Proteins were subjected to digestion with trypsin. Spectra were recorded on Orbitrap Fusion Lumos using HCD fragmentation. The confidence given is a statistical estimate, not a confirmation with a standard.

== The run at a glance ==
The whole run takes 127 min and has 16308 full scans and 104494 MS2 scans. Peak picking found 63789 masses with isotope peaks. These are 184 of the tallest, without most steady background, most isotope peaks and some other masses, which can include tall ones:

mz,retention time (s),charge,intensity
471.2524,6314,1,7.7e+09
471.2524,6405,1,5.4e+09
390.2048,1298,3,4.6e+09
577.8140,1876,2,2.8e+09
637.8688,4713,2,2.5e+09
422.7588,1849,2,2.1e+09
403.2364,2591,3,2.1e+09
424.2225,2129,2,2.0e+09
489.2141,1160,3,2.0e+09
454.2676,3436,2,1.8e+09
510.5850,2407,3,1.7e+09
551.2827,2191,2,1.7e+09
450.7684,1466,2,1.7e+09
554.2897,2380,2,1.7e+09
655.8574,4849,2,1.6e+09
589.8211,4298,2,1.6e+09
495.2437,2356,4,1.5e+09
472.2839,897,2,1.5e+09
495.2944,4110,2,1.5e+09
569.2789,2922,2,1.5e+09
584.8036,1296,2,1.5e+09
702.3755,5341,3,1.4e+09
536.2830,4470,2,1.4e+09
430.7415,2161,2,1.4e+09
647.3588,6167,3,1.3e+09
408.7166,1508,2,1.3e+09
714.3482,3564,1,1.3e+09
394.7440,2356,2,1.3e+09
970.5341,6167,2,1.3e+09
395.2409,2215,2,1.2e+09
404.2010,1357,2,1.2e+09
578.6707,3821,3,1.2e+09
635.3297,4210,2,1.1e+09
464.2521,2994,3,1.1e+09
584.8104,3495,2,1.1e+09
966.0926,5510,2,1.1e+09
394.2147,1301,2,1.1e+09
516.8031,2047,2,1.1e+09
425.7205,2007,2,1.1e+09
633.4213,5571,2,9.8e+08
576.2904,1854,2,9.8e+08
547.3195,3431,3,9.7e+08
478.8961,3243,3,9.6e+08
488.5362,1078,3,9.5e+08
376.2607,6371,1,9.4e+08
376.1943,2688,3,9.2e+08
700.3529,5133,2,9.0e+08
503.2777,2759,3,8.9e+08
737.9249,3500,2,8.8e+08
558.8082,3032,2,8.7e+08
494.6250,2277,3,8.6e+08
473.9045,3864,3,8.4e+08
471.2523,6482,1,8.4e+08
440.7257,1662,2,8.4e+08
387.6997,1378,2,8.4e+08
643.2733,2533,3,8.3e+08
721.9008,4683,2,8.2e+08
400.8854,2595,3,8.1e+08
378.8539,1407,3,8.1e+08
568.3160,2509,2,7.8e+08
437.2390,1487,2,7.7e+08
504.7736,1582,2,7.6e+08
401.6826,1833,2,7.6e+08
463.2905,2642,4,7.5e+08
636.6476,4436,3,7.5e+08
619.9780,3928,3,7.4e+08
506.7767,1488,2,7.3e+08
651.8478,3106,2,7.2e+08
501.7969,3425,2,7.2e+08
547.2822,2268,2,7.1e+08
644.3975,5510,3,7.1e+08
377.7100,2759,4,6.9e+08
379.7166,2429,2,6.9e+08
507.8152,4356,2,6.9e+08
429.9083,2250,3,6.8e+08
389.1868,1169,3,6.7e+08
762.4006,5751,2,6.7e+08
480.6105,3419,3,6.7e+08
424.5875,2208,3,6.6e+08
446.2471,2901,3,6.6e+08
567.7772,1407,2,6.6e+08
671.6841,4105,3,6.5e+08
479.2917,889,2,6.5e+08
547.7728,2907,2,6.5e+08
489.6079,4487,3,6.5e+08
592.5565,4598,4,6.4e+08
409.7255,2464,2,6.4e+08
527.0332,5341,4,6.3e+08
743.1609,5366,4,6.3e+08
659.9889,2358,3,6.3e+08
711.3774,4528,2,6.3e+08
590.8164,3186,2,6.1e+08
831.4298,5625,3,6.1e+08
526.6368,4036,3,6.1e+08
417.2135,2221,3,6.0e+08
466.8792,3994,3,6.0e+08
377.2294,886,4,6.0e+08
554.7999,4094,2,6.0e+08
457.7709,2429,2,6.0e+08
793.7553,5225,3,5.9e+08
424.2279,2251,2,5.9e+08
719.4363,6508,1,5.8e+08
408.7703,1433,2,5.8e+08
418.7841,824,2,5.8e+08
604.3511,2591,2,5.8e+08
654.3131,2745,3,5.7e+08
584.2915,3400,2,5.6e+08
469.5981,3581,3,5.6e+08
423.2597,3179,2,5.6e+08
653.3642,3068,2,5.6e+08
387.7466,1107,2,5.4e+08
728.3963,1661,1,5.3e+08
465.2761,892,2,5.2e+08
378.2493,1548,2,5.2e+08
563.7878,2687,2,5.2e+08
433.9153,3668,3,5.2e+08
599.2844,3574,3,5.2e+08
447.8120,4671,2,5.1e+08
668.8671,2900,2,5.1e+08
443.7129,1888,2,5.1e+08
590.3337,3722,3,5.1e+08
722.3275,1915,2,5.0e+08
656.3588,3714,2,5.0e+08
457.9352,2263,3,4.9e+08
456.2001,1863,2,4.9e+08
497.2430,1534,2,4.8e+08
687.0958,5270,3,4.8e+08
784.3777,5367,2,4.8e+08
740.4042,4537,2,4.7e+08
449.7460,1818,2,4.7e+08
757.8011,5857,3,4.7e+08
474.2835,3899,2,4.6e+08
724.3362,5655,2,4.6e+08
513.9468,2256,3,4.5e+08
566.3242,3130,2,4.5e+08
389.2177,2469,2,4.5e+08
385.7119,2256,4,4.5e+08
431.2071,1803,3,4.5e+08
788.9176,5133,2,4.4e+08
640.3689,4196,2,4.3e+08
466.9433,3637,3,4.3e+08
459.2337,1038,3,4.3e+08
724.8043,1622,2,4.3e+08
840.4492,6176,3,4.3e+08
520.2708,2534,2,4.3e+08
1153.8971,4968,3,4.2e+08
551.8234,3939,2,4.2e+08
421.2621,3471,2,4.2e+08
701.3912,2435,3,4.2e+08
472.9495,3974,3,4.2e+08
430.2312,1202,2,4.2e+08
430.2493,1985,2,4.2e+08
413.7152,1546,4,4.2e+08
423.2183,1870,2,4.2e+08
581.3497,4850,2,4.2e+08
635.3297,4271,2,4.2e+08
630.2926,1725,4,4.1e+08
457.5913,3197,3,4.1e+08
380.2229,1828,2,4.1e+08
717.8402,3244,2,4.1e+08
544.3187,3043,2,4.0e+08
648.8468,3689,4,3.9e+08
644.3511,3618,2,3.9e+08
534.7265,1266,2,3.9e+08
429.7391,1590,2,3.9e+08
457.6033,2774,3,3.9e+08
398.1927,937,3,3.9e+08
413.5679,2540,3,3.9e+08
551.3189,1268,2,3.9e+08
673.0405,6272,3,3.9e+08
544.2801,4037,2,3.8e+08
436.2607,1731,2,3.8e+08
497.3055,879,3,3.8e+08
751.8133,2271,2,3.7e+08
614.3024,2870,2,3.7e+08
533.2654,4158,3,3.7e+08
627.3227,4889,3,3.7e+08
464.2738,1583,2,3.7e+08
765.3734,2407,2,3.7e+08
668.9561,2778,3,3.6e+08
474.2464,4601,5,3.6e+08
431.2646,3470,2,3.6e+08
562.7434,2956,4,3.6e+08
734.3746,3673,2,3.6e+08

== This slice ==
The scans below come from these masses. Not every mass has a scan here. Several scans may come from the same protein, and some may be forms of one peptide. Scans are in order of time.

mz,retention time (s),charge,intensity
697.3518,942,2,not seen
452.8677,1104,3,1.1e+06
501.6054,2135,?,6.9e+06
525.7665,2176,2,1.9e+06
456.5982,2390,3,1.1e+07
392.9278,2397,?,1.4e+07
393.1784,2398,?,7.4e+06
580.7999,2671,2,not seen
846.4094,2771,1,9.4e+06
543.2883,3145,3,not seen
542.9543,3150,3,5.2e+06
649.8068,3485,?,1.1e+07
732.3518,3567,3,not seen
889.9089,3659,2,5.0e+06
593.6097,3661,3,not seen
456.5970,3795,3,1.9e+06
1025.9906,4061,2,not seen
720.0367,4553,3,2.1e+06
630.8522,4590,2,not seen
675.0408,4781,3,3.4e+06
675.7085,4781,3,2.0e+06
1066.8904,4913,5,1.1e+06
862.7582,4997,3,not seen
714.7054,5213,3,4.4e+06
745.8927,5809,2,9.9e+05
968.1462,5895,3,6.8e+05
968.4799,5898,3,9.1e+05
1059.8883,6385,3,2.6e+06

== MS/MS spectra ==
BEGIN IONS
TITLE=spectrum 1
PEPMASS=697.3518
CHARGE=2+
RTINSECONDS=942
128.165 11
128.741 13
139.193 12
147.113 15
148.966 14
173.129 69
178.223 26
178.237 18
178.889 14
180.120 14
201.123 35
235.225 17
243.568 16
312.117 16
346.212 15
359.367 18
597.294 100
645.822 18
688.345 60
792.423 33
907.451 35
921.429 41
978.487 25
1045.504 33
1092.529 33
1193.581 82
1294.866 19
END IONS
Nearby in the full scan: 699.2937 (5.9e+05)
Fragment ions:
147.113 y1
173.129 a2
201.123 b2
597.294 y11(2+)
688.345 p-H2O(2+)
792.423 y7
907.451 y8
978.487 y9
1045.504 b10
1092.529 y10
1193.581 y11
Call: TVTNADGRTETTK, 99%

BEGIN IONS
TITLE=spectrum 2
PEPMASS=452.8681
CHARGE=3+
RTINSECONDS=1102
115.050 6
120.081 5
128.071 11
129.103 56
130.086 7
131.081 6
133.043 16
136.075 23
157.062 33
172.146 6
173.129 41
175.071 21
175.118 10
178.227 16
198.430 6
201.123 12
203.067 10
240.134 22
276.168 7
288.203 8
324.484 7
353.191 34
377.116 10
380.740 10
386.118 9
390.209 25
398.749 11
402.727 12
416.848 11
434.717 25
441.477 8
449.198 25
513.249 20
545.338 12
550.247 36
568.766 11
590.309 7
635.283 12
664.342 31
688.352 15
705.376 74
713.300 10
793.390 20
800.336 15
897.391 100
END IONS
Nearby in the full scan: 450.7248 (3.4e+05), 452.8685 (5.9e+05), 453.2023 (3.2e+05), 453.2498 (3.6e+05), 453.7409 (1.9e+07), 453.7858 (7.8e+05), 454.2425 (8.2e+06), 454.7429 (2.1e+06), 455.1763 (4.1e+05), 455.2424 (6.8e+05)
Fragment ions:
133.043 immonium C(cam)
136.075 immonium Y
175.071 a2
175.118 y1
203.067 b2
276.168 y2
390.209 y3
449.198 y7(2+)
513.249 y8(2+)
550.247 y4
568.766 y9-H2O(2+)
635.283 y10(2+)
713.300 y5
800.336 y6
897.391 y7
Call: SDEKPSYC(+57.02)NTR, 99%

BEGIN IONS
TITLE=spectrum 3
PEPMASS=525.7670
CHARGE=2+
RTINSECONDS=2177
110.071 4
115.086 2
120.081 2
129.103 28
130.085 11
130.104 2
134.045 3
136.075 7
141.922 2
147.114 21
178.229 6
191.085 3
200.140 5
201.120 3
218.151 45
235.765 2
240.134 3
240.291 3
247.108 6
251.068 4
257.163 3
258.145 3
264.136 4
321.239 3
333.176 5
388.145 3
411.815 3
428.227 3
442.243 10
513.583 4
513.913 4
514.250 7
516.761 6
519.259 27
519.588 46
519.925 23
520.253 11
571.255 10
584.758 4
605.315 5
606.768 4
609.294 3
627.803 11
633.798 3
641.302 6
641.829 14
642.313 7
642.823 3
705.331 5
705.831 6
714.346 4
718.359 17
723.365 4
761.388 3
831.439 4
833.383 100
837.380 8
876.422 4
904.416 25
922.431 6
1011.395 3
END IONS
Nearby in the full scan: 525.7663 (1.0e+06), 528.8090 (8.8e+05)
Fragment ions:
120.081 immonium F
129.103 y1-H2O
130.085 y1-NH3
130.104 y1-H2O 13C
147.114 y1
200.140 y2-H2O
201.120 y2-NH3
218.151 y2
333.176 y3
442.243 b4
516.761 p-H2O(2+)
609.294 y5
718.359 b6
833.383 b7
876.422 a8
904.416 b8
Call: GRLDFEDAK, 95%

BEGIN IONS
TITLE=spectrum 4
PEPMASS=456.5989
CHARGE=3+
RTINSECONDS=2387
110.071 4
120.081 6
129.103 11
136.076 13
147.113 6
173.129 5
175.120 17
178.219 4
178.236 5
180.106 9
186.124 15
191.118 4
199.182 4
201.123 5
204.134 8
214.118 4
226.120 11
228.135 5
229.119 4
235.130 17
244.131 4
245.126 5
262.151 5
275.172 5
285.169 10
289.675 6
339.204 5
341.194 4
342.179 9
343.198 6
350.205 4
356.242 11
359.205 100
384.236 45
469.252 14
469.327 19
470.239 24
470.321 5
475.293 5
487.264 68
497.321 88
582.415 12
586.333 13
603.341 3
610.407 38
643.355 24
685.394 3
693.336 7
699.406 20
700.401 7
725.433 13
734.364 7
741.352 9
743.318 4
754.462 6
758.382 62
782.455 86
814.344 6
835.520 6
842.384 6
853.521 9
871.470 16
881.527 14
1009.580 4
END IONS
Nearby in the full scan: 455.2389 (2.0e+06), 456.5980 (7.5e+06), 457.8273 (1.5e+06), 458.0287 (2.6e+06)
Fragment ions:
175.120 y1
180.106 y3(2+)
228.135 y4-NH3(2+)
235.130 b4-H2O(2+)
244.131 b4(2+)
245.126 y2-NH3
262.151 y2
285.169 y5(2+)
341.194 y3-H2O
342.179 y3-NH3
359.205 y3
469.252 b4-H2O
470.239 b4-NH3
487.264 b4
881.527 y8
1009.580 b9
Call: QTRTSPKPLPSR, 85%

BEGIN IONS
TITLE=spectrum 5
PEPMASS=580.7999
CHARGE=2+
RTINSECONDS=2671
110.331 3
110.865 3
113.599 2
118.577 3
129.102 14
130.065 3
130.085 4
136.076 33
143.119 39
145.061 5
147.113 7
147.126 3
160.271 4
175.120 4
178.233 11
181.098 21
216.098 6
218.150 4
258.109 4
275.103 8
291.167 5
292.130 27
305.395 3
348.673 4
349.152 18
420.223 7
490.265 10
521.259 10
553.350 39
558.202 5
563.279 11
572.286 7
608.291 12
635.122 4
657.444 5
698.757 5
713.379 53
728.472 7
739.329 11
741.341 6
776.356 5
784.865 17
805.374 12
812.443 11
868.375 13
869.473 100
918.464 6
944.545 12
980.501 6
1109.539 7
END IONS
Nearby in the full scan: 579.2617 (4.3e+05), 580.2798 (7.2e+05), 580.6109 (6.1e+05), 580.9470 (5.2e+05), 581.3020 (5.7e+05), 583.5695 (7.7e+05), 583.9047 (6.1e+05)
Fragment ions:
136.076 immonium Y
175.120 y1
275.103 b2-NH3
292.130 b2
349.152 b3
553.350 y5
572.286 p-NH3(2+)
713.379 y6
812.443 y7
869.473 y8
980.501 y9-NH3
Call: YQGVC(+57.02)PPLAR, 99%

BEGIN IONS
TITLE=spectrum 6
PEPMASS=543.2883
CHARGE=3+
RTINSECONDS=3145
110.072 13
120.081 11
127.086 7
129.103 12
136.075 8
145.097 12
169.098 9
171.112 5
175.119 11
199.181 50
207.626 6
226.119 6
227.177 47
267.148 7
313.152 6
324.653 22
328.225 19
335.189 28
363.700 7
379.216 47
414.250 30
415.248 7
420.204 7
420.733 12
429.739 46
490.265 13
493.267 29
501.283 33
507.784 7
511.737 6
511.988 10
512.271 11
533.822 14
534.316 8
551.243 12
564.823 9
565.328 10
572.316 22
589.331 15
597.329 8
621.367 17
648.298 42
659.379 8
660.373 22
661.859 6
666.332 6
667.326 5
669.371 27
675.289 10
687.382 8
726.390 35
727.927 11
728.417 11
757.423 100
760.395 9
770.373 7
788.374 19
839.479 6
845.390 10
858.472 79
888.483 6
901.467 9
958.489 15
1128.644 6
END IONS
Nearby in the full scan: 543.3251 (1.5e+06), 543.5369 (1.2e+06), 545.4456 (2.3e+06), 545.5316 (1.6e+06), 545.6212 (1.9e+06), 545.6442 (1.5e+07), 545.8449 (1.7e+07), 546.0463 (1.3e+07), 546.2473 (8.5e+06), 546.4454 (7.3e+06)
Fragment ions:
110.072 immonium H
136.075 immonium Y
175.119 y1
207.626 y4(2+)
226.119 GPA internal
313.152 GPAS internal
328.225 TLL internal
335.189 y7(2+)
363.700 y8(2+)
414.250 y4
501.283 y5
572.316 y6
667.326 y13-NH3(2+)
669.371 y7
675.289 b5
726.390 y8
770.373 b6-H2O
788.374 b6
839.479 y9
901.467 b7
958.489 b8
Call: LYHC(+57.02)TLLGPASPAAR picked at isotope +1, 99%

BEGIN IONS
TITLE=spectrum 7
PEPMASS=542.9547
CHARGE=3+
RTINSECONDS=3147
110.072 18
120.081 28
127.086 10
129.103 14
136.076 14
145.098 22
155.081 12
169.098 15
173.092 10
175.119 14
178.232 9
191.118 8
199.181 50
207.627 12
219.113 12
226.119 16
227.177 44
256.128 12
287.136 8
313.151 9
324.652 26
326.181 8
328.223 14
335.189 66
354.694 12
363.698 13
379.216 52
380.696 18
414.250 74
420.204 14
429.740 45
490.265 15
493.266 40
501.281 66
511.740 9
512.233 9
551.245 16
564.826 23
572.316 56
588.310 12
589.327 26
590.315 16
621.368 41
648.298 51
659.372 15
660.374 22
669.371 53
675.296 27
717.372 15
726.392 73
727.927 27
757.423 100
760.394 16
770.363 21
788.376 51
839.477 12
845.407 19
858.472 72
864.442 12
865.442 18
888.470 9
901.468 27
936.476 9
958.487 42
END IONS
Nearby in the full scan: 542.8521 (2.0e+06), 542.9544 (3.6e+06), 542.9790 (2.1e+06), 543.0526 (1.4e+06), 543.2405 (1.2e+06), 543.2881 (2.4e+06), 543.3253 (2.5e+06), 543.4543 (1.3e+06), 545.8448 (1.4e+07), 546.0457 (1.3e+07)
Fragment ions:
110.072 immonium H
136.076 immonium Y
175.119 y1
207.627 y4(2+)
226.119 GPA internal
256.128 PAS internal
313.151 GPAS internal
326.181 y7-H2O(2+)
328.223 TLL internal
335.189 y7(2+)
354.694 y8-H2O(2+)
363.698 y8(2+)
414.250 y4
501.281 y5
512.233 HC(+57.02)TL internal
572.316 y6
669.371 y7
675.296 b5
726.392 y8
770.363 b6-H2O
788.376 b6
839.477 y9
901.468 b7
958.487 b8
Call: LYHC(+57.02)TLLGPASPAAR, 99%

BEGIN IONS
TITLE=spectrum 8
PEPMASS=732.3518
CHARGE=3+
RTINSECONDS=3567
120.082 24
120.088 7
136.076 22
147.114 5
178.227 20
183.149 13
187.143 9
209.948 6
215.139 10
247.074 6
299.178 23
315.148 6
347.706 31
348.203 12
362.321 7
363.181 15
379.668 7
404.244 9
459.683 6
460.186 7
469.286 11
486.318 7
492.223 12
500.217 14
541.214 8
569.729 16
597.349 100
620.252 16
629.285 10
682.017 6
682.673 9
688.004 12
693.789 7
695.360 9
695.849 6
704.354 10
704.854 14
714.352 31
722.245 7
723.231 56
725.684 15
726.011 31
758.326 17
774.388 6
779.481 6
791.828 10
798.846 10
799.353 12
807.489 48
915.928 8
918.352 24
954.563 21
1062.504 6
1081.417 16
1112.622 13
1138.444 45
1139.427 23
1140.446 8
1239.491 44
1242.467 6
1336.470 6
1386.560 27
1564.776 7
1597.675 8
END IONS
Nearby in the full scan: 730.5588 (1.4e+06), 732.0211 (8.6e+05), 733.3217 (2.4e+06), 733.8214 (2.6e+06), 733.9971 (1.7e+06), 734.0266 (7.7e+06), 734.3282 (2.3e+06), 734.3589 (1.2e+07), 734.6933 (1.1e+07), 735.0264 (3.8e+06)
Fragment ions:
120.082 immonium F
136.076 immonium Y
299.178 b6(2+)
315.148 y5(2+)
347.706 b7(2+)
363.181 y3
379.668 y6(2+)
404.244 b8(2+)
459.683 y7(2+)
460.186 y7(2+) 13C
469.286 b5
492.223 y4
541.214 y8(2+)
569.729 y9(2+)
597.349 b6
620.252 y10(2+)
629.285 y5
693.789 y11(2+)
725.684 p-H2O(3+)
726.011 p-NH3(3+)
758.326 y6
798.846 y13(2+)
799.353 y13(2+) 13C
807.489 b8
915.928 b16(2+)
918.352 y7
954.563 b9
1081.417 y8
1112.622 b11
1138.444 y9
1239.491 y10
1386.560 y11
1564.776 b14
Call: RGIAAQPLFTGYC(+57.02)EHEGRM picked at isotope +2, 99%

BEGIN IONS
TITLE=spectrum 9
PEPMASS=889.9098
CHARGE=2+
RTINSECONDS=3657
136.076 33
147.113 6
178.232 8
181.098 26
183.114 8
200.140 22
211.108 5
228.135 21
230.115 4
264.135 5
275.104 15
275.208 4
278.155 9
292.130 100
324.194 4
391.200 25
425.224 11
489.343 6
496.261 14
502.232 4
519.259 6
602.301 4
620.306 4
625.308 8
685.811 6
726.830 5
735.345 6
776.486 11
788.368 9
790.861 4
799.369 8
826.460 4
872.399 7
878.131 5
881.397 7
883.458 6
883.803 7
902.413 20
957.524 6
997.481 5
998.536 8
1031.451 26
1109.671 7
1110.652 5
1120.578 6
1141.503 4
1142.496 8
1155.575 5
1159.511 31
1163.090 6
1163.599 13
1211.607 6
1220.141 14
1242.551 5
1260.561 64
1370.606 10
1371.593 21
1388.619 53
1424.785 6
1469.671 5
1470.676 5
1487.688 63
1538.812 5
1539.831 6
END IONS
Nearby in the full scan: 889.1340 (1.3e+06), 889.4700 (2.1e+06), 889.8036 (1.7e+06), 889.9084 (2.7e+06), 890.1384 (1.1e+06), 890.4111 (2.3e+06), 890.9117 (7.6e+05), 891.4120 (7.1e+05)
Fragment ions:
136.076 immonium Y
147.113 y1
200.140 QV-CO internal
228.135 QV internal
230.115 QT internal
264.135 a2
275.104 b2-NH3
278.155 y2
292.130 b2
391.200 b3
425.224 y3
496.261 y4
502.232 b4-NH3
519.259 b4
602.301 b5-H2O
620.306 b5
625.308 y5
685.811 y11-H2O(2+)
735.345 y12-H2O(2+)
788.368 y6
799.369 y13-H2O(2+)
881.397 p-NH3(2+)
902.413 y7
1031.451 y8
1141.503 y9-H2O
1142.496 y9-NH3
1159.511 y9
1242.551 y10-H2O
1260.561 y10
1370.606 y11-H2O
1371.593 y11-NH3
1388.619 y11
1469.671 y12-H2O
1470.676 y12-NH3
1487.688 y12
Call: YQVQTQENYEAFMK, 99%

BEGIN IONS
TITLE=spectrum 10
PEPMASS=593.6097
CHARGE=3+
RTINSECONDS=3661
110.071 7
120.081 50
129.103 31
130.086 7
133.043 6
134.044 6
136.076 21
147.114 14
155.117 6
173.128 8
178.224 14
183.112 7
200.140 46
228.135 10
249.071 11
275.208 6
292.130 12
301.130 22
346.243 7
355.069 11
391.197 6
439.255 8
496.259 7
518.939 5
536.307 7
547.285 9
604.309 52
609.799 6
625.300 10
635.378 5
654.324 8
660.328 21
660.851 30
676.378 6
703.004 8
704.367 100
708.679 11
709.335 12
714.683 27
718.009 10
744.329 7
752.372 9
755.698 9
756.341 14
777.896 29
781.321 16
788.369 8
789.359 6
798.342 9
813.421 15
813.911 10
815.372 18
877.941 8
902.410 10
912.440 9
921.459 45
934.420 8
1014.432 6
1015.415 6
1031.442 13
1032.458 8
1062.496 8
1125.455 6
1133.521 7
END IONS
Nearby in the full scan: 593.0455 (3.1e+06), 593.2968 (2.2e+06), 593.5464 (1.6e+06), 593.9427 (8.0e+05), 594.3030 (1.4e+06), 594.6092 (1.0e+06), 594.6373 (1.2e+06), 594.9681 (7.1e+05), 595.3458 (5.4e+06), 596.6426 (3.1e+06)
The same neutral mass as scan 9, in a different charge state and at about the same time. Recurring here: that scan's b2, b3, y1, y4, y5, y6, y7 and y8.
Fragment ions:
120.081 immonium F
129.103 y1-H2O
130.086 y1-NH3
136.076 immonium Y
147.114 y1
292.130 b2
391.197 b3
496.259 y4
625.300 y5
788.369 y6
902.410 y7
1014.432 y8-NH3
1031.442 y8
Call: YQVQTQENYEAFMK, 99%

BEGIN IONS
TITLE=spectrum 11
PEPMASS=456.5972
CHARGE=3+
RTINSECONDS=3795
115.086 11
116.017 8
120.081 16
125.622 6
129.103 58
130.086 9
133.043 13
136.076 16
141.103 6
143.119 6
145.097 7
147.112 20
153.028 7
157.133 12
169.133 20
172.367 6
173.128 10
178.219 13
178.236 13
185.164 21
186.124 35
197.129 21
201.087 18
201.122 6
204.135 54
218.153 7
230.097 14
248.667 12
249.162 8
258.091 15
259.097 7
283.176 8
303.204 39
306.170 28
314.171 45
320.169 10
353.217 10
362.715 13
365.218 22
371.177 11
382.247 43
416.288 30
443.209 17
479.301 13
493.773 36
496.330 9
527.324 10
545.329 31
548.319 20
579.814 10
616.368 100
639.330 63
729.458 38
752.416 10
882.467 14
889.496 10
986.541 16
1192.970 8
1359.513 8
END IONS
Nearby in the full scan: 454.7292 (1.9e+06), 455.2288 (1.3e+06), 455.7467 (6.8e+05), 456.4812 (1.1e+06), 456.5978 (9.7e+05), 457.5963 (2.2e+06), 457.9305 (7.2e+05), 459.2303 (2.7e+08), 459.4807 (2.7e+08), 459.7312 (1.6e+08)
Fragment ions:
129.103 y1-H2O
130.086 y1-NH3
133.043 immonium C(cam)
147.112 y1
169.133 PV-CO internal
186.124 b2
197.129 PV internal
201.087 AE internal
204.135 y2
230.097 PC(+57.02)-CO internal
258.091 PC(+57.02) internal
283.176 b3
303.204 y3
314.171 IAE internal
320.169 b6(2+)
365.218 b4-NH3
371.177 PC(+57.02)I internal
382.247 b4
416.288 y4
479.301 b5
493.773 y9(2+)
527.324 y5-H2O
545.329 y5
616.368 y6
639.330 b6
729.458 y7
752.416 b7
986.541 y9
Call: GKPVPC(+57.02)IAELVGK, 99%

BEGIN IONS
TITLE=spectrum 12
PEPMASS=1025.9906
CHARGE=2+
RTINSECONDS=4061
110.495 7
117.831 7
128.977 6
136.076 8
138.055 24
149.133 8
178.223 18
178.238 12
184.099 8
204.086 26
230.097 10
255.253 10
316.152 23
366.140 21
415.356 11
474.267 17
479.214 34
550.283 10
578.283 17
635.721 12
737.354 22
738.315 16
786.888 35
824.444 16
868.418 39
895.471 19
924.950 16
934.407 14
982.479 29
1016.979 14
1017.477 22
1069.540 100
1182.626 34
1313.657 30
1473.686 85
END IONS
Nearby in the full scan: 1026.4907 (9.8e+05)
Fragment ions:
136.076 immonium Y
316.152 b3
474.267 y5
479.214 b4
578.283 b5
737.354 y14(2+)
738.315 b6
786.888 y15(2+)
824.444 y8
868.418 y16(2+)
895.471 y9
924.950 y17(2+)
982.479 y18(2+)
1016.979 p-H2O(2+)
1017.477 p-NH3(2+)
1069.540 y11
1182.626 y12
1313.657 y13
1473.686 y14
Call: SDIYVC(+57.02)MISSAHNVAAQGK, 99%

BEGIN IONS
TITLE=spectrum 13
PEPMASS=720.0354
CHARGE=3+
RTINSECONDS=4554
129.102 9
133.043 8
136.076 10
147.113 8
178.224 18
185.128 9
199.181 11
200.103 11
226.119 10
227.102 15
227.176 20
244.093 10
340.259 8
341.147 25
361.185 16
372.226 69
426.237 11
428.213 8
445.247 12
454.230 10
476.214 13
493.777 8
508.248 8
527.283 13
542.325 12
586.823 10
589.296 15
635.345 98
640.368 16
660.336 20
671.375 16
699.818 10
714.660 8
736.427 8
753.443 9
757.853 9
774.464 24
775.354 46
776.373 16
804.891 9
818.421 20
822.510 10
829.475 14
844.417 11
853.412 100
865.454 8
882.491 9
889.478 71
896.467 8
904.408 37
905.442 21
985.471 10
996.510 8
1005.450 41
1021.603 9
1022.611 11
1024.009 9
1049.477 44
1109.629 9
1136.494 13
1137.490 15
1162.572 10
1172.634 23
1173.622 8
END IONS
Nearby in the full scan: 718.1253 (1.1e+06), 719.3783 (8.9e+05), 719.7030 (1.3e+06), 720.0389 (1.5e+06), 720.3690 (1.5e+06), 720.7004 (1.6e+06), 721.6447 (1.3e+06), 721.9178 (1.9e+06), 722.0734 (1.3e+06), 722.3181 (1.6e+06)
Fragment ions:
129.102 y1-H2O
133.043 immonium C(cam)
147.113 y1
185.128 b2
372.226 y3
428.213 b4
527.283 b5
542.325 y5
640.368 b6
671.375 y6
736.427 b7-NH3
753.443 b7
818.421 y7
865.454 b8-NH3
882.491 b8
1049.477 y9
1109.629 b10
1162.572 y10
Call: LANEVLLENIC(+57.02)AM(+15.99)EGLPQK, 99%

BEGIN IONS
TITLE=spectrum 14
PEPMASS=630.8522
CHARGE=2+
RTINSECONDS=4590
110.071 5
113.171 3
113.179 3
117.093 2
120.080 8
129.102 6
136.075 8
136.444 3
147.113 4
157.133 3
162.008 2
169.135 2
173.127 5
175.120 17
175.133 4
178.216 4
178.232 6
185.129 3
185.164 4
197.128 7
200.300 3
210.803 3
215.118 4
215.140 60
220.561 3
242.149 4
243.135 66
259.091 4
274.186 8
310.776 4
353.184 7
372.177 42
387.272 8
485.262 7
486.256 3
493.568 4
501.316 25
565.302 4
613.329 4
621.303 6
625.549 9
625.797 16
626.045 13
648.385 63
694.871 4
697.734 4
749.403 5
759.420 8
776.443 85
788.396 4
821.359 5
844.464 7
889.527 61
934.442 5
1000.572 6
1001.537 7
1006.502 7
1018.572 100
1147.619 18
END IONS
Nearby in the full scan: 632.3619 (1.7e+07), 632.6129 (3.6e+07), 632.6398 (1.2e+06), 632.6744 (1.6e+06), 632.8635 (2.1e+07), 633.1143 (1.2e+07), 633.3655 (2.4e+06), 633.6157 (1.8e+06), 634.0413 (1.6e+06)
Fragment ions:
120.080 immonium F
175.120 y1
215.140 a2
242.149 LQ internal
243.135 b2
274.186 y2
372.177 b3
387.272 y3
485.262 b4
501.316 y4
565.302 y9-H2O(2+)
648.385 y5
759.420 y6-NH3
776.443 y6
889.527 y7
1001.537 y8-NH3
1018.572 y8
1147.619 y9
Call: LEELQFNLVR, 99%

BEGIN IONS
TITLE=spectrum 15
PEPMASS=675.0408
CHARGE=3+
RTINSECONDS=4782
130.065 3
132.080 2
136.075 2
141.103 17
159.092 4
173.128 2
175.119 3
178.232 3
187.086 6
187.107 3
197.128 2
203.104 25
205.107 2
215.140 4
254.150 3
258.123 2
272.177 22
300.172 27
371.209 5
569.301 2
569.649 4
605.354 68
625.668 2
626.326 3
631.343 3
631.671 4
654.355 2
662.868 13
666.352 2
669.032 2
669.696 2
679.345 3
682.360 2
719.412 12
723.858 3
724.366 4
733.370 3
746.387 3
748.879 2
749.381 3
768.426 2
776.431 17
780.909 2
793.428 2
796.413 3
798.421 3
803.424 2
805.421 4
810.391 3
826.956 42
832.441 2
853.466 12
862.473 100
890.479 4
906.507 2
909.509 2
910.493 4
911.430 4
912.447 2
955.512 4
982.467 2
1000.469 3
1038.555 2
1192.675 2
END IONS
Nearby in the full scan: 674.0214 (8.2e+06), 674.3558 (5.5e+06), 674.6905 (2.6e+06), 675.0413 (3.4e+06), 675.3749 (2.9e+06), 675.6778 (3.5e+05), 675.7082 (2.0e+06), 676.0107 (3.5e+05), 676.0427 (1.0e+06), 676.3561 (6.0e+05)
Fragment ions:
159.092 immonium W
175.119 y1
197.128 TL-H2O internal
215.140 TL internal
258.123 WA internal
272.177 a2
300.172 b2
371.209 b3
605.354 y10(2+)
654.355 y11-NH3(2+)
662.868 y11(2+)
669.032 p-H2O(3+)
682.360 b6-NH3
719.412 y12(2+)
776.431 y13(2+)
826.956 y14(2+)
853.466 y15-H2O(2+)
862.473 y15(2+)
955.512 y16(2+)
1192.675 y10-NH3
Call: LWATNLDPELVRPTLER, 99%

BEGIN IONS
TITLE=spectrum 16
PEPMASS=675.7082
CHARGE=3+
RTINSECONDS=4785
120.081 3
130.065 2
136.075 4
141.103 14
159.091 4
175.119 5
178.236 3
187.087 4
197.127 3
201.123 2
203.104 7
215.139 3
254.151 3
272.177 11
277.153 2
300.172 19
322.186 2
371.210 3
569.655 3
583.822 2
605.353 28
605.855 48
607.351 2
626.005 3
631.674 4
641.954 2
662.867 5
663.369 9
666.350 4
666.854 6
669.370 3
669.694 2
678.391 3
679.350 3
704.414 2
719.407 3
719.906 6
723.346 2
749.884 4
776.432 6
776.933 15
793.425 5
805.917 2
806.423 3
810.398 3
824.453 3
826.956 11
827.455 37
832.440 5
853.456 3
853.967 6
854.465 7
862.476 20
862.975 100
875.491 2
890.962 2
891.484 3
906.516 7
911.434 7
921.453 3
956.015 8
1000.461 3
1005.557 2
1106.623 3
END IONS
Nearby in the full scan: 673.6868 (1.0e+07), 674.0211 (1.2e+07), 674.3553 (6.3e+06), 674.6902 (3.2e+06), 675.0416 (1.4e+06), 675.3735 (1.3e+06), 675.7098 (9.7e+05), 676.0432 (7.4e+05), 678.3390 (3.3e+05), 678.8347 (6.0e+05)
Fragment ions:
159.091 immonium W
175.119 y1
272.177 a2
300.172 b2
371.210 b3
605.353 y10(2+)
605.855 y10(2+) 13C
662.867 y11(2+)
663.369 y11(2+) 13C
669.370 p-NH3(3+)
719.407 y12(2+)
719.906 y12(2+) 13C
776.432 y13(2+)
776.933 y13(2+) 13C
826.956 y14(2+)
827.455 y14(2+) 13C
853.967 y15-NH3(2+)
854.465 y15-NH3(2+) 13C
862.476 y15(2+)
862.975 y15(2+) 13C
Call: LWATNLDPELVRPTLER picked at isotope +2, 90%

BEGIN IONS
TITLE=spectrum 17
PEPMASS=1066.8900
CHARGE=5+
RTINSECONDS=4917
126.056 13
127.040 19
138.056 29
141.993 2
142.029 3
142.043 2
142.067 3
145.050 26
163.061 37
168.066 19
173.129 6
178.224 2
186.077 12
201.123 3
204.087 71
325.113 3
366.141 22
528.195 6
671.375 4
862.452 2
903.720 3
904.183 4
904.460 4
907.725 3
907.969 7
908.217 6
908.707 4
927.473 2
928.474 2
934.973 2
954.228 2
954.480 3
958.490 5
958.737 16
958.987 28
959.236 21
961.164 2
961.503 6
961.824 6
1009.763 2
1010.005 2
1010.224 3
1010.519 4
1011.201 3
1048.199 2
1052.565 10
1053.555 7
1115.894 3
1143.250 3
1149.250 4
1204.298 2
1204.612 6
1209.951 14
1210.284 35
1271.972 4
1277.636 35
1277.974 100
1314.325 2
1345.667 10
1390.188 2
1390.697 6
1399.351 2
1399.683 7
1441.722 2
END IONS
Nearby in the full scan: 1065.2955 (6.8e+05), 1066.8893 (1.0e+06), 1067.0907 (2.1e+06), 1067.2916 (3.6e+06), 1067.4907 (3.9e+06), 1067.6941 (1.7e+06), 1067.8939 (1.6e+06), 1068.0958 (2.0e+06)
Fragment ions:
138.056 HexNAc fragment oxonium
168.066 HexNAc-2H2O oxonium
173.129 a2
186.077 HexNAc-H2O oxonium
201.123 b2
204.087 HexNAc oxonium
366.141 HexHexNAc oxonium
528.195 Hex2HexNAc oxonium
671.375 y6
862.452 y15(2+)
907.725 Y0(4+)
907.969 Y0(4+) 13C
908.217 Y0(4+) 13C2
927.473 y25(3+)
958.490 Y1(4+)
958.737 Y1(4+) 13C
958.987 Y1(4+) 13C2
959.236 Y1(4+) 13C3
961.164 y26(3+)
961.503 y26(3+) 13C
1048.199 y28(3+)
1052.565 y9
1143.250 y31(3+)
1204.612 y21(2+)
1209.951 Y0(3+)
1210.284 Y0(3+) 13C
1277.636 Y1(3+)
1277.974 Y1(3+) 13C
1390.697 y25(2+)
1399.351 Y3(3+)
1399.683 Y3(3+) 13C
Call: SLGEVN(+1702.58)FTATAEALRSQELC(+57.02)GNKVPHFPEIGQK, 90%

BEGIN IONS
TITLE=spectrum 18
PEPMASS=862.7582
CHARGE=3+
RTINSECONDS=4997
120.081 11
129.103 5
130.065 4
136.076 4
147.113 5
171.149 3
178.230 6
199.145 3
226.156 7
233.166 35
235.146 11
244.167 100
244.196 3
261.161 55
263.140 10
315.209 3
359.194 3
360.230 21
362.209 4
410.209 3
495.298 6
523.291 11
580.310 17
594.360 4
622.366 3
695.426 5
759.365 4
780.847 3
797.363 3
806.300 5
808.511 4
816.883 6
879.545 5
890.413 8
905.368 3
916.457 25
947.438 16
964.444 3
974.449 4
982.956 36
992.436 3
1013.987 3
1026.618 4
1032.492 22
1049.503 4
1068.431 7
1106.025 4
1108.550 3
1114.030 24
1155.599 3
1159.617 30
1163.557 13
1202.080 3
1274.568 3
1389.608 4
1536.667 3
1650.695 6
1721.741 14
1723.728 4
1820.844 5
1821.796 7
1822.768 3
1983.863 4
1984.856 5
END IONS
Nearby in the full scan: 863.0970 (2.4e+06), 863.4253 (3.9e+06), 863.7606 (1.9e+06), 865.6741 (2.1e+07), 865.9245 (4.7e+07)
Fragment ions:
120.081 immonium F
129.103 y1-H2O
136.076 immonium Y
147.113 y1
226.156 y2-H2O
233.166 a2
235.146 VY-CO internal
244.167 y2
261.161 b2
263.140 VY internal
359.194 y3
360.230 b3
362.209 VYV internal
495.298 a4
523.291 b4
580.310 y10(2+)
622.366 b5
759.365 y13(2+)
816.883 y14(2+)
890.413 y15(2+)
947.438 y16(2+)
974.449 y17-NH3(2+)
982.956 y17(2+)
1032.492 y18(2+)
1106.025 b19-NH3(2+)
1114.030 y19(2+)
1159.617 y10
1163.557 y20(2+)
Call: FLVYVANFDENDPRTFEGIDPK, 99%

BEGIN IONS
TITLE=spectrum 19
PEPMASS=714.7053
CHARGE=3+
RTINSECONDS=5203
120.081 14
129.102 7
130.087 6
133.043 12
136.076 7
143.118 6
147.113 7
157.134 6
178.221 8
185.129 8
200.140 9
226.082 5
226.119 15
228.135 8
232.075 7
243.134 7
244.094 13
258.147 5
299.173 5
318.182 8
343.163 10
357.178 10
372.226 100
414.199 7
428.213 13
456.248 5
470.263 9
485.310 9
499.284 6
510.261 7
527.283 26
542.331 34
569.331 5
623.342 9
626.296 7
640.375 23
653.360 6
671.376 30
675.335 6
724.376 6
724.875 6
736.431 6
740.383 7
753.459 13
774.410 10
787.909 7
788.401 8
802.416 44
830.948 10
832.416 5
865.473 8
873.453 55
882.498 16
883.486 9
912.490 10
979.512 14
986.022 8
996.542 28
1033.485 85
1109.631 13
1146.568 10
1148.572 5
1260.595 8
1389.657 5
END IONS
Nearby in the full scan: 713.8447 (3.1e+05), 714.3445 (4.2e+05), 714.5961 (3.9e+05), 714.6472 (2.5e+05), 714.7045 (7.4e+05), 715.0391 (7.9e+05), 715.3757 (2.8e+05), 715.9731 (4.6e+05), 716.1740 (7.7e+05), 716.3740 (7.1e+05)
Against scan 13, the neutral mass is about 15.99 Da lighter. The peaks in common include that scan's b6, b7, b8, b10, y1, y3, y5 and y6. Shifted by that mass: scan 13's y7 to 802.416, y9 to 1033.485, y10 to 1146.568.
Fragment ions:
129.102 y1-H2O
130.087 y1-NH3
133.043 immonium C(cam)
147.113 y1
157.134 a2
185.129 b2
200.140 NI-CO internal
226.082 NE-H2O internal
226.119 PQ internal
228.135 NI internal
232.075 C(+57.02)A internal
243.134 LE internal
244.094 NE internal
258.147 y2-NH3
299.173 b3
343.163 NEV internal
357.178 LEN internal
372.226 y3
414.199 ANEV internal
428.213 b4
456.248 NEVL internal
470.263 LLEN internal
485.310 y4
510.261 b5-NH3
527.283 b5
542.331 y5
623.342 b6-NH3
640.375 b6
653.360 y6-H2O
671.376 y6
736.431 b7-NH3
753.459 b7
802.416 y7
865.473 b8-NH3
873.453 y8
882.498 b8
979.512 b9-NH3
996.542 b9
1033.485 y9
1109.631 b10
1146.568 y10
1389.657 y12
Call: LANEVLLENIC(+57.02)AMEGLPQK, 99%

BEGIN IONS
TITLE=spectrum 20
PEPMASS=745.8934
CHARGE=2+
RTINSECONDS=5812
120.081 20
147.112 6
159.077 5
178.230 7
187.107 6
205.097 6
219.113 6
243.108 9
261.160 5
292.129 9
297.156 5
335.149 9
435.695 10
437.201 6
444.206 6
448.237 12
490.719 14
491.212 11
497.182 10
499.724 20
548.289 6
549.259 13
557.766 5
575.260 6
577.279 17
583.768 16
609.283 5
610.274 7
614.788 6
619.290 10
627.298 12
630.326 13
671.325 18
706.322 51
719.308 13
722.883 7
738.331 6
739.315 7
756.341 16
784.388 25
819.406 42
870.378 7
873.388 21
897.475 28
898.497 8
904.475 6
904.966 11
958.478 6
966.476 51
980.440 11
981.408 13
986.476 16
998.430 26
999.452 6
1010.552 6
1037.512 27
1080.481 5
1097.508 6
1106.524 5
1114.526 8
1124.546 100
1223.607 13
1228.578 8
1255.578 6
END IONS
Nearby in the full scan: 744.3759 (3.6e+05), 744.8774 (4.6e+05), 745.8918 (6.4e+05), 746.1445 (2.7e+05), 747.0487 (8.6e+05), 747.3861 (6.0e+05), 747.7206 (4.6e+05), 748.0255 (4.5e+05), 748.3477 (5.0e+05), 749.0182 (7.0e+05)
Fragment ions:
120.081 immonium F
205.097 y1
219.113 b2
292.129 y2
548.289 b5
630.326 y5
Call: FAMVVIAEPLQSW, 70%

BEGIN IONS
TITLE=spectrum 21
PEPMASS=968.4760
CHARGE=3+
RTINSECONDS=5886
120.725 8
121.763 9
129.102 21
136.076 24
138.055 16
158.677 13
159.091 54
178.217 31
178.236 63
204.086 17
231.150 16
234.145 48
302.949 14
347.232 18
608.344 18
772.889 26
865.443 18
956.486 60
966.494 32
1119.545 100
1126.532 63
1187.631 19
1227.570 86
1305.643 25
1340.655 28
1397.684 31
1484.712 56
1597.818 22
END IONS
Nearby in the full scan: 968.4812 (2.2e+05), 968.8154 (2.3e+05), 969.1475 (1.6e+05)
Fragment ions:
129.102 y1-H2O
136.076 immonium Y
159.091 immonium W
234.145 y2
347.232 y3
608.344 y5
772.889 b14-H2O(2+)
865.443 y7
956.486 b9
966.494 y8
1119.545 b10
1126.532 y9
1227.570 y10
1305.643 b11
1340.655 y11
1397.684 y12
1484.712 y13
1597.818 y14
Call: AETGKC(+57.02)PVLYWLSGLTC(+57.02)TEQNFISK picked at isotope +1, 99%

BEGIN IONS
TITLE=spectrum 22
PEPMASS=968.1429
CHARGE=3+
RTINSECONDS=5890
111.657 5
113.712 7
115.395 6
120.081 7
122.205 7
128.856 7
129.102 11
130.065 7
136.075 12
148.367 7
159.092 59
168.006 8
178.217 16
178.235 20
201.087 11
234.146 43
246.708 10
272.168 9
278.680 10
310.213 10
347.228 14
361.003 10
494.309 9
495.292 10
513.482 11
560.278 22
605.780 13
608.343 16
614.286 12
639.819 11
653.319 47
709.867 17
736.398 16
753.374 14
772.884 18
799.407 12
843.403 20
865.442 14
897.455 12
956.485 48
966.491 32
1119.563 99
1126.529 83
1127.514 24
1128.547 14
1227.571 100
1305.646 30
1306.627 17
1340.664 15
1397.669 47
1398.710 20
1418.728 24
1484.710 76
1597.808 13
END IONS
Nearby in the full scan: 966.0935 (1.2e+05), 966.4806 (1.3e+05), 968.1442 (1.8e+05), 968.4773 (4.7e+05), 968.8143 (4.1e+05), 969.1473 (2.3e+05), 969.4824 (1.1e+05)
Fragment ions:
120.081 immonium F
129.102 y1-H2O
136.075 immonium Y
159.092 immonium W
201.087 b2
234.146 y2
310.213 PVL internal
347.228 y3
560.278 b10(2+)
605.780 y10-NH3(2+)
608.343 y5
614.286 y10(2+)
653.319 b11(2+)
709.867 b12(2+)
736.398 y6
753.374 b13(2+)
772.884 b14-H2O(2+)
799.407 y14(2+)
843.403 b8
865.442 y7
956.485 b9
966.491 y8
1119.563 b10
1126.529 y9
1227.571 y10
1305.646 b11
1340.664 y11
1397.669 y12
1418.728 b12
1484.710 y13
1597.808 y14
Call: AETGKC(+57.02)PVLYWLSGLTC(+57.02)TEQNFISK, 99%

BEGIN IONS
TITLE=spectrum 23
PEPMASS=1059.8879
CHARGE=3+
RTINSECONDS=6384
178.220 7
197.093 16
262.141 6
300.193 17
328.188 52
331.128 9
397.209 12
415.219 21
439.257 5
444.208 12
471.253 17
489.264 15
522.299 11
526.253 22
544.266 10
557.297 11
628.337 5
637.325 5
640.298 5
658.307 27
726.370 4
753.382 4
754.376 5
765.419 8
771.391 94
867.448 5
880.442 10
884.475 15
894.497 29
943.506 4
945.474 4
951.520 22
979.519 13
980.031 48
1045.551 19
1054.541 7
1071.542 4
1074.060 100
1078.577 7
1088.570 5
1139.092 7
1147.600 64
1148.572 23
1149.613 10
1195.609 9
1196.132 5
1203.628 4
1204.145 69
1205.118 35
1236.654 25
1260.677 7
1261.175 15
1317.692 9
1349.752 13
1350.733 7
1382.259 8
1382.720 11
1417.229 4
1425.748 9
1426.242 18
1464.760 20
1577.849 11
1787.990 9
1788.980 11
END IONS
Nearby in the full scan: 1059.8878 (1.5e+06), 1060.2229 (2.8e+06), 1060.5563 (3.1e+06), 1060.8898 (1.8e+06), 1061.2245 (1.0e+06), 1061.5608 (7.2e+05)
Fragment ions:
197.093 b2-H2O
262.141 y2
300.193 a3
328.188 b3
331.128 SEN internal
397.209 b4-H2O
415.219 b4
439.257 PLLD internal
444.208 ISEN internal
522.299 y4
526.253 b5-H2O
544.266 b5
637.325 y5
640.298 b6-H2O
658.307 b6
753.382 b7-H2O
754.376 b7-NH3
765.419 y6
771.391 b7
867.448 b8-NH3
880.442 y7
884.475 b8
894.497 y16(2+)
951.520 y17(2+)
979.519 y8
980.031 y18(2+)
1045.551 y19(2+)
1071.542 b10-NH3
1074.060 y20(2+)
1078.577 y9
1088.570 b10
1139.092 y21-NH3(2+)
1147.600 y21(2+)
1149.613 y10
1195.609 y22-NH3(2+)
1204.145 y22(2+)
1236.654 y11
1260.677 y23(2+)
1261.175 y23(2+) 13C
1317.692 y24(2+)
1349.752 y12
1417.229 y26-NH3(2+)
1425.748 y26(2+)
1426.242 y26(2+) 13C
1464.760 y13
1577.849 y14
1787.990 y16
1788.980 y16 13C
Call: (+42.01)-TAISENILFGMGNPLLDISAVVDKDFLDK, 99%

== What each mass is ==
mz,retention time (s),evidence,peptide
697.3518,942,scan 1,TVTNADGRTETTK
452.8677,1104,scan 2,SDEKPSYC(+57.02)NTR
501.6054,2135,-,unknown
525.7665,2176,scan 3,GRLDFEDAK
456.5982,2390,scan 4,QTRTSPKPLPSR
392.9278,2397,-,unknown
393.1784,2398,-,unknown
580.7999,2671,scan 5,YQGVC(+57.02)PPLAR
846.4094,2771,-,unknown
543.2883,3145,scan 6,LYHC(+57.02)TLLGPASPAAR picked at isotope +1
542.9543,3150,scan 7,LYHC(+57.02)TLLGPASPAAR
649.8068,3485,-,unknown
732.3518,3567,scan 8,RGIAAQPLFTGYC(+57.02)EHEGRM picked at isotope +2
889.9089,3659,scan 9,YQVQTQENYEAFMK
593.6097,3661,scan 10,YQVQTQENYEAFMK
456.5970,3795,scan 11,GKPVPC(+57.02)IAELVGK
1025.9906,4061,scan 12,SDIYVC(+57.02)MISSAHNVAAQGK
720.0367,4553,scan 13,LANEVLLENIC(+57.02)AM(+15.99)EGLPQK
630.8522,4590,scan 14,LEELQFNLVR
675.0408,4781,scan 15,LWATNLDPELVRPTLER
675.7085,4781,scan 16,LWATNLDPELVRPTLER picked at isotope +2
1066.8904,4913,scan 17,SLGEVN(+1702.58)FTATAEALRSQELC(+57.02)GNKVPHFPEIGQK
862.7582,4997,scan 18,FLVYVANFDENDPRTFEGIDPK
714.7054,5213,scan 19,LANEVLLENIC(+57.02)AMEGLPQK
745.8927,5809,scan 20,FAMVVIAEPLQSW (uncertain)
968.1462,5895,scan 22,AETGKC(+57.02)PVLYWLSGLTC(+57.02)TEQNFISK
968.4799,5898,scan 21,AETGKC(+57.02)PVLYWLSGLTC(+57.02)TEQNFISK picked at isotope +1
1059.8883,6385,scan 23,(+42.01)-TAISENILFGMGNPLLDISAVVDKDFLDK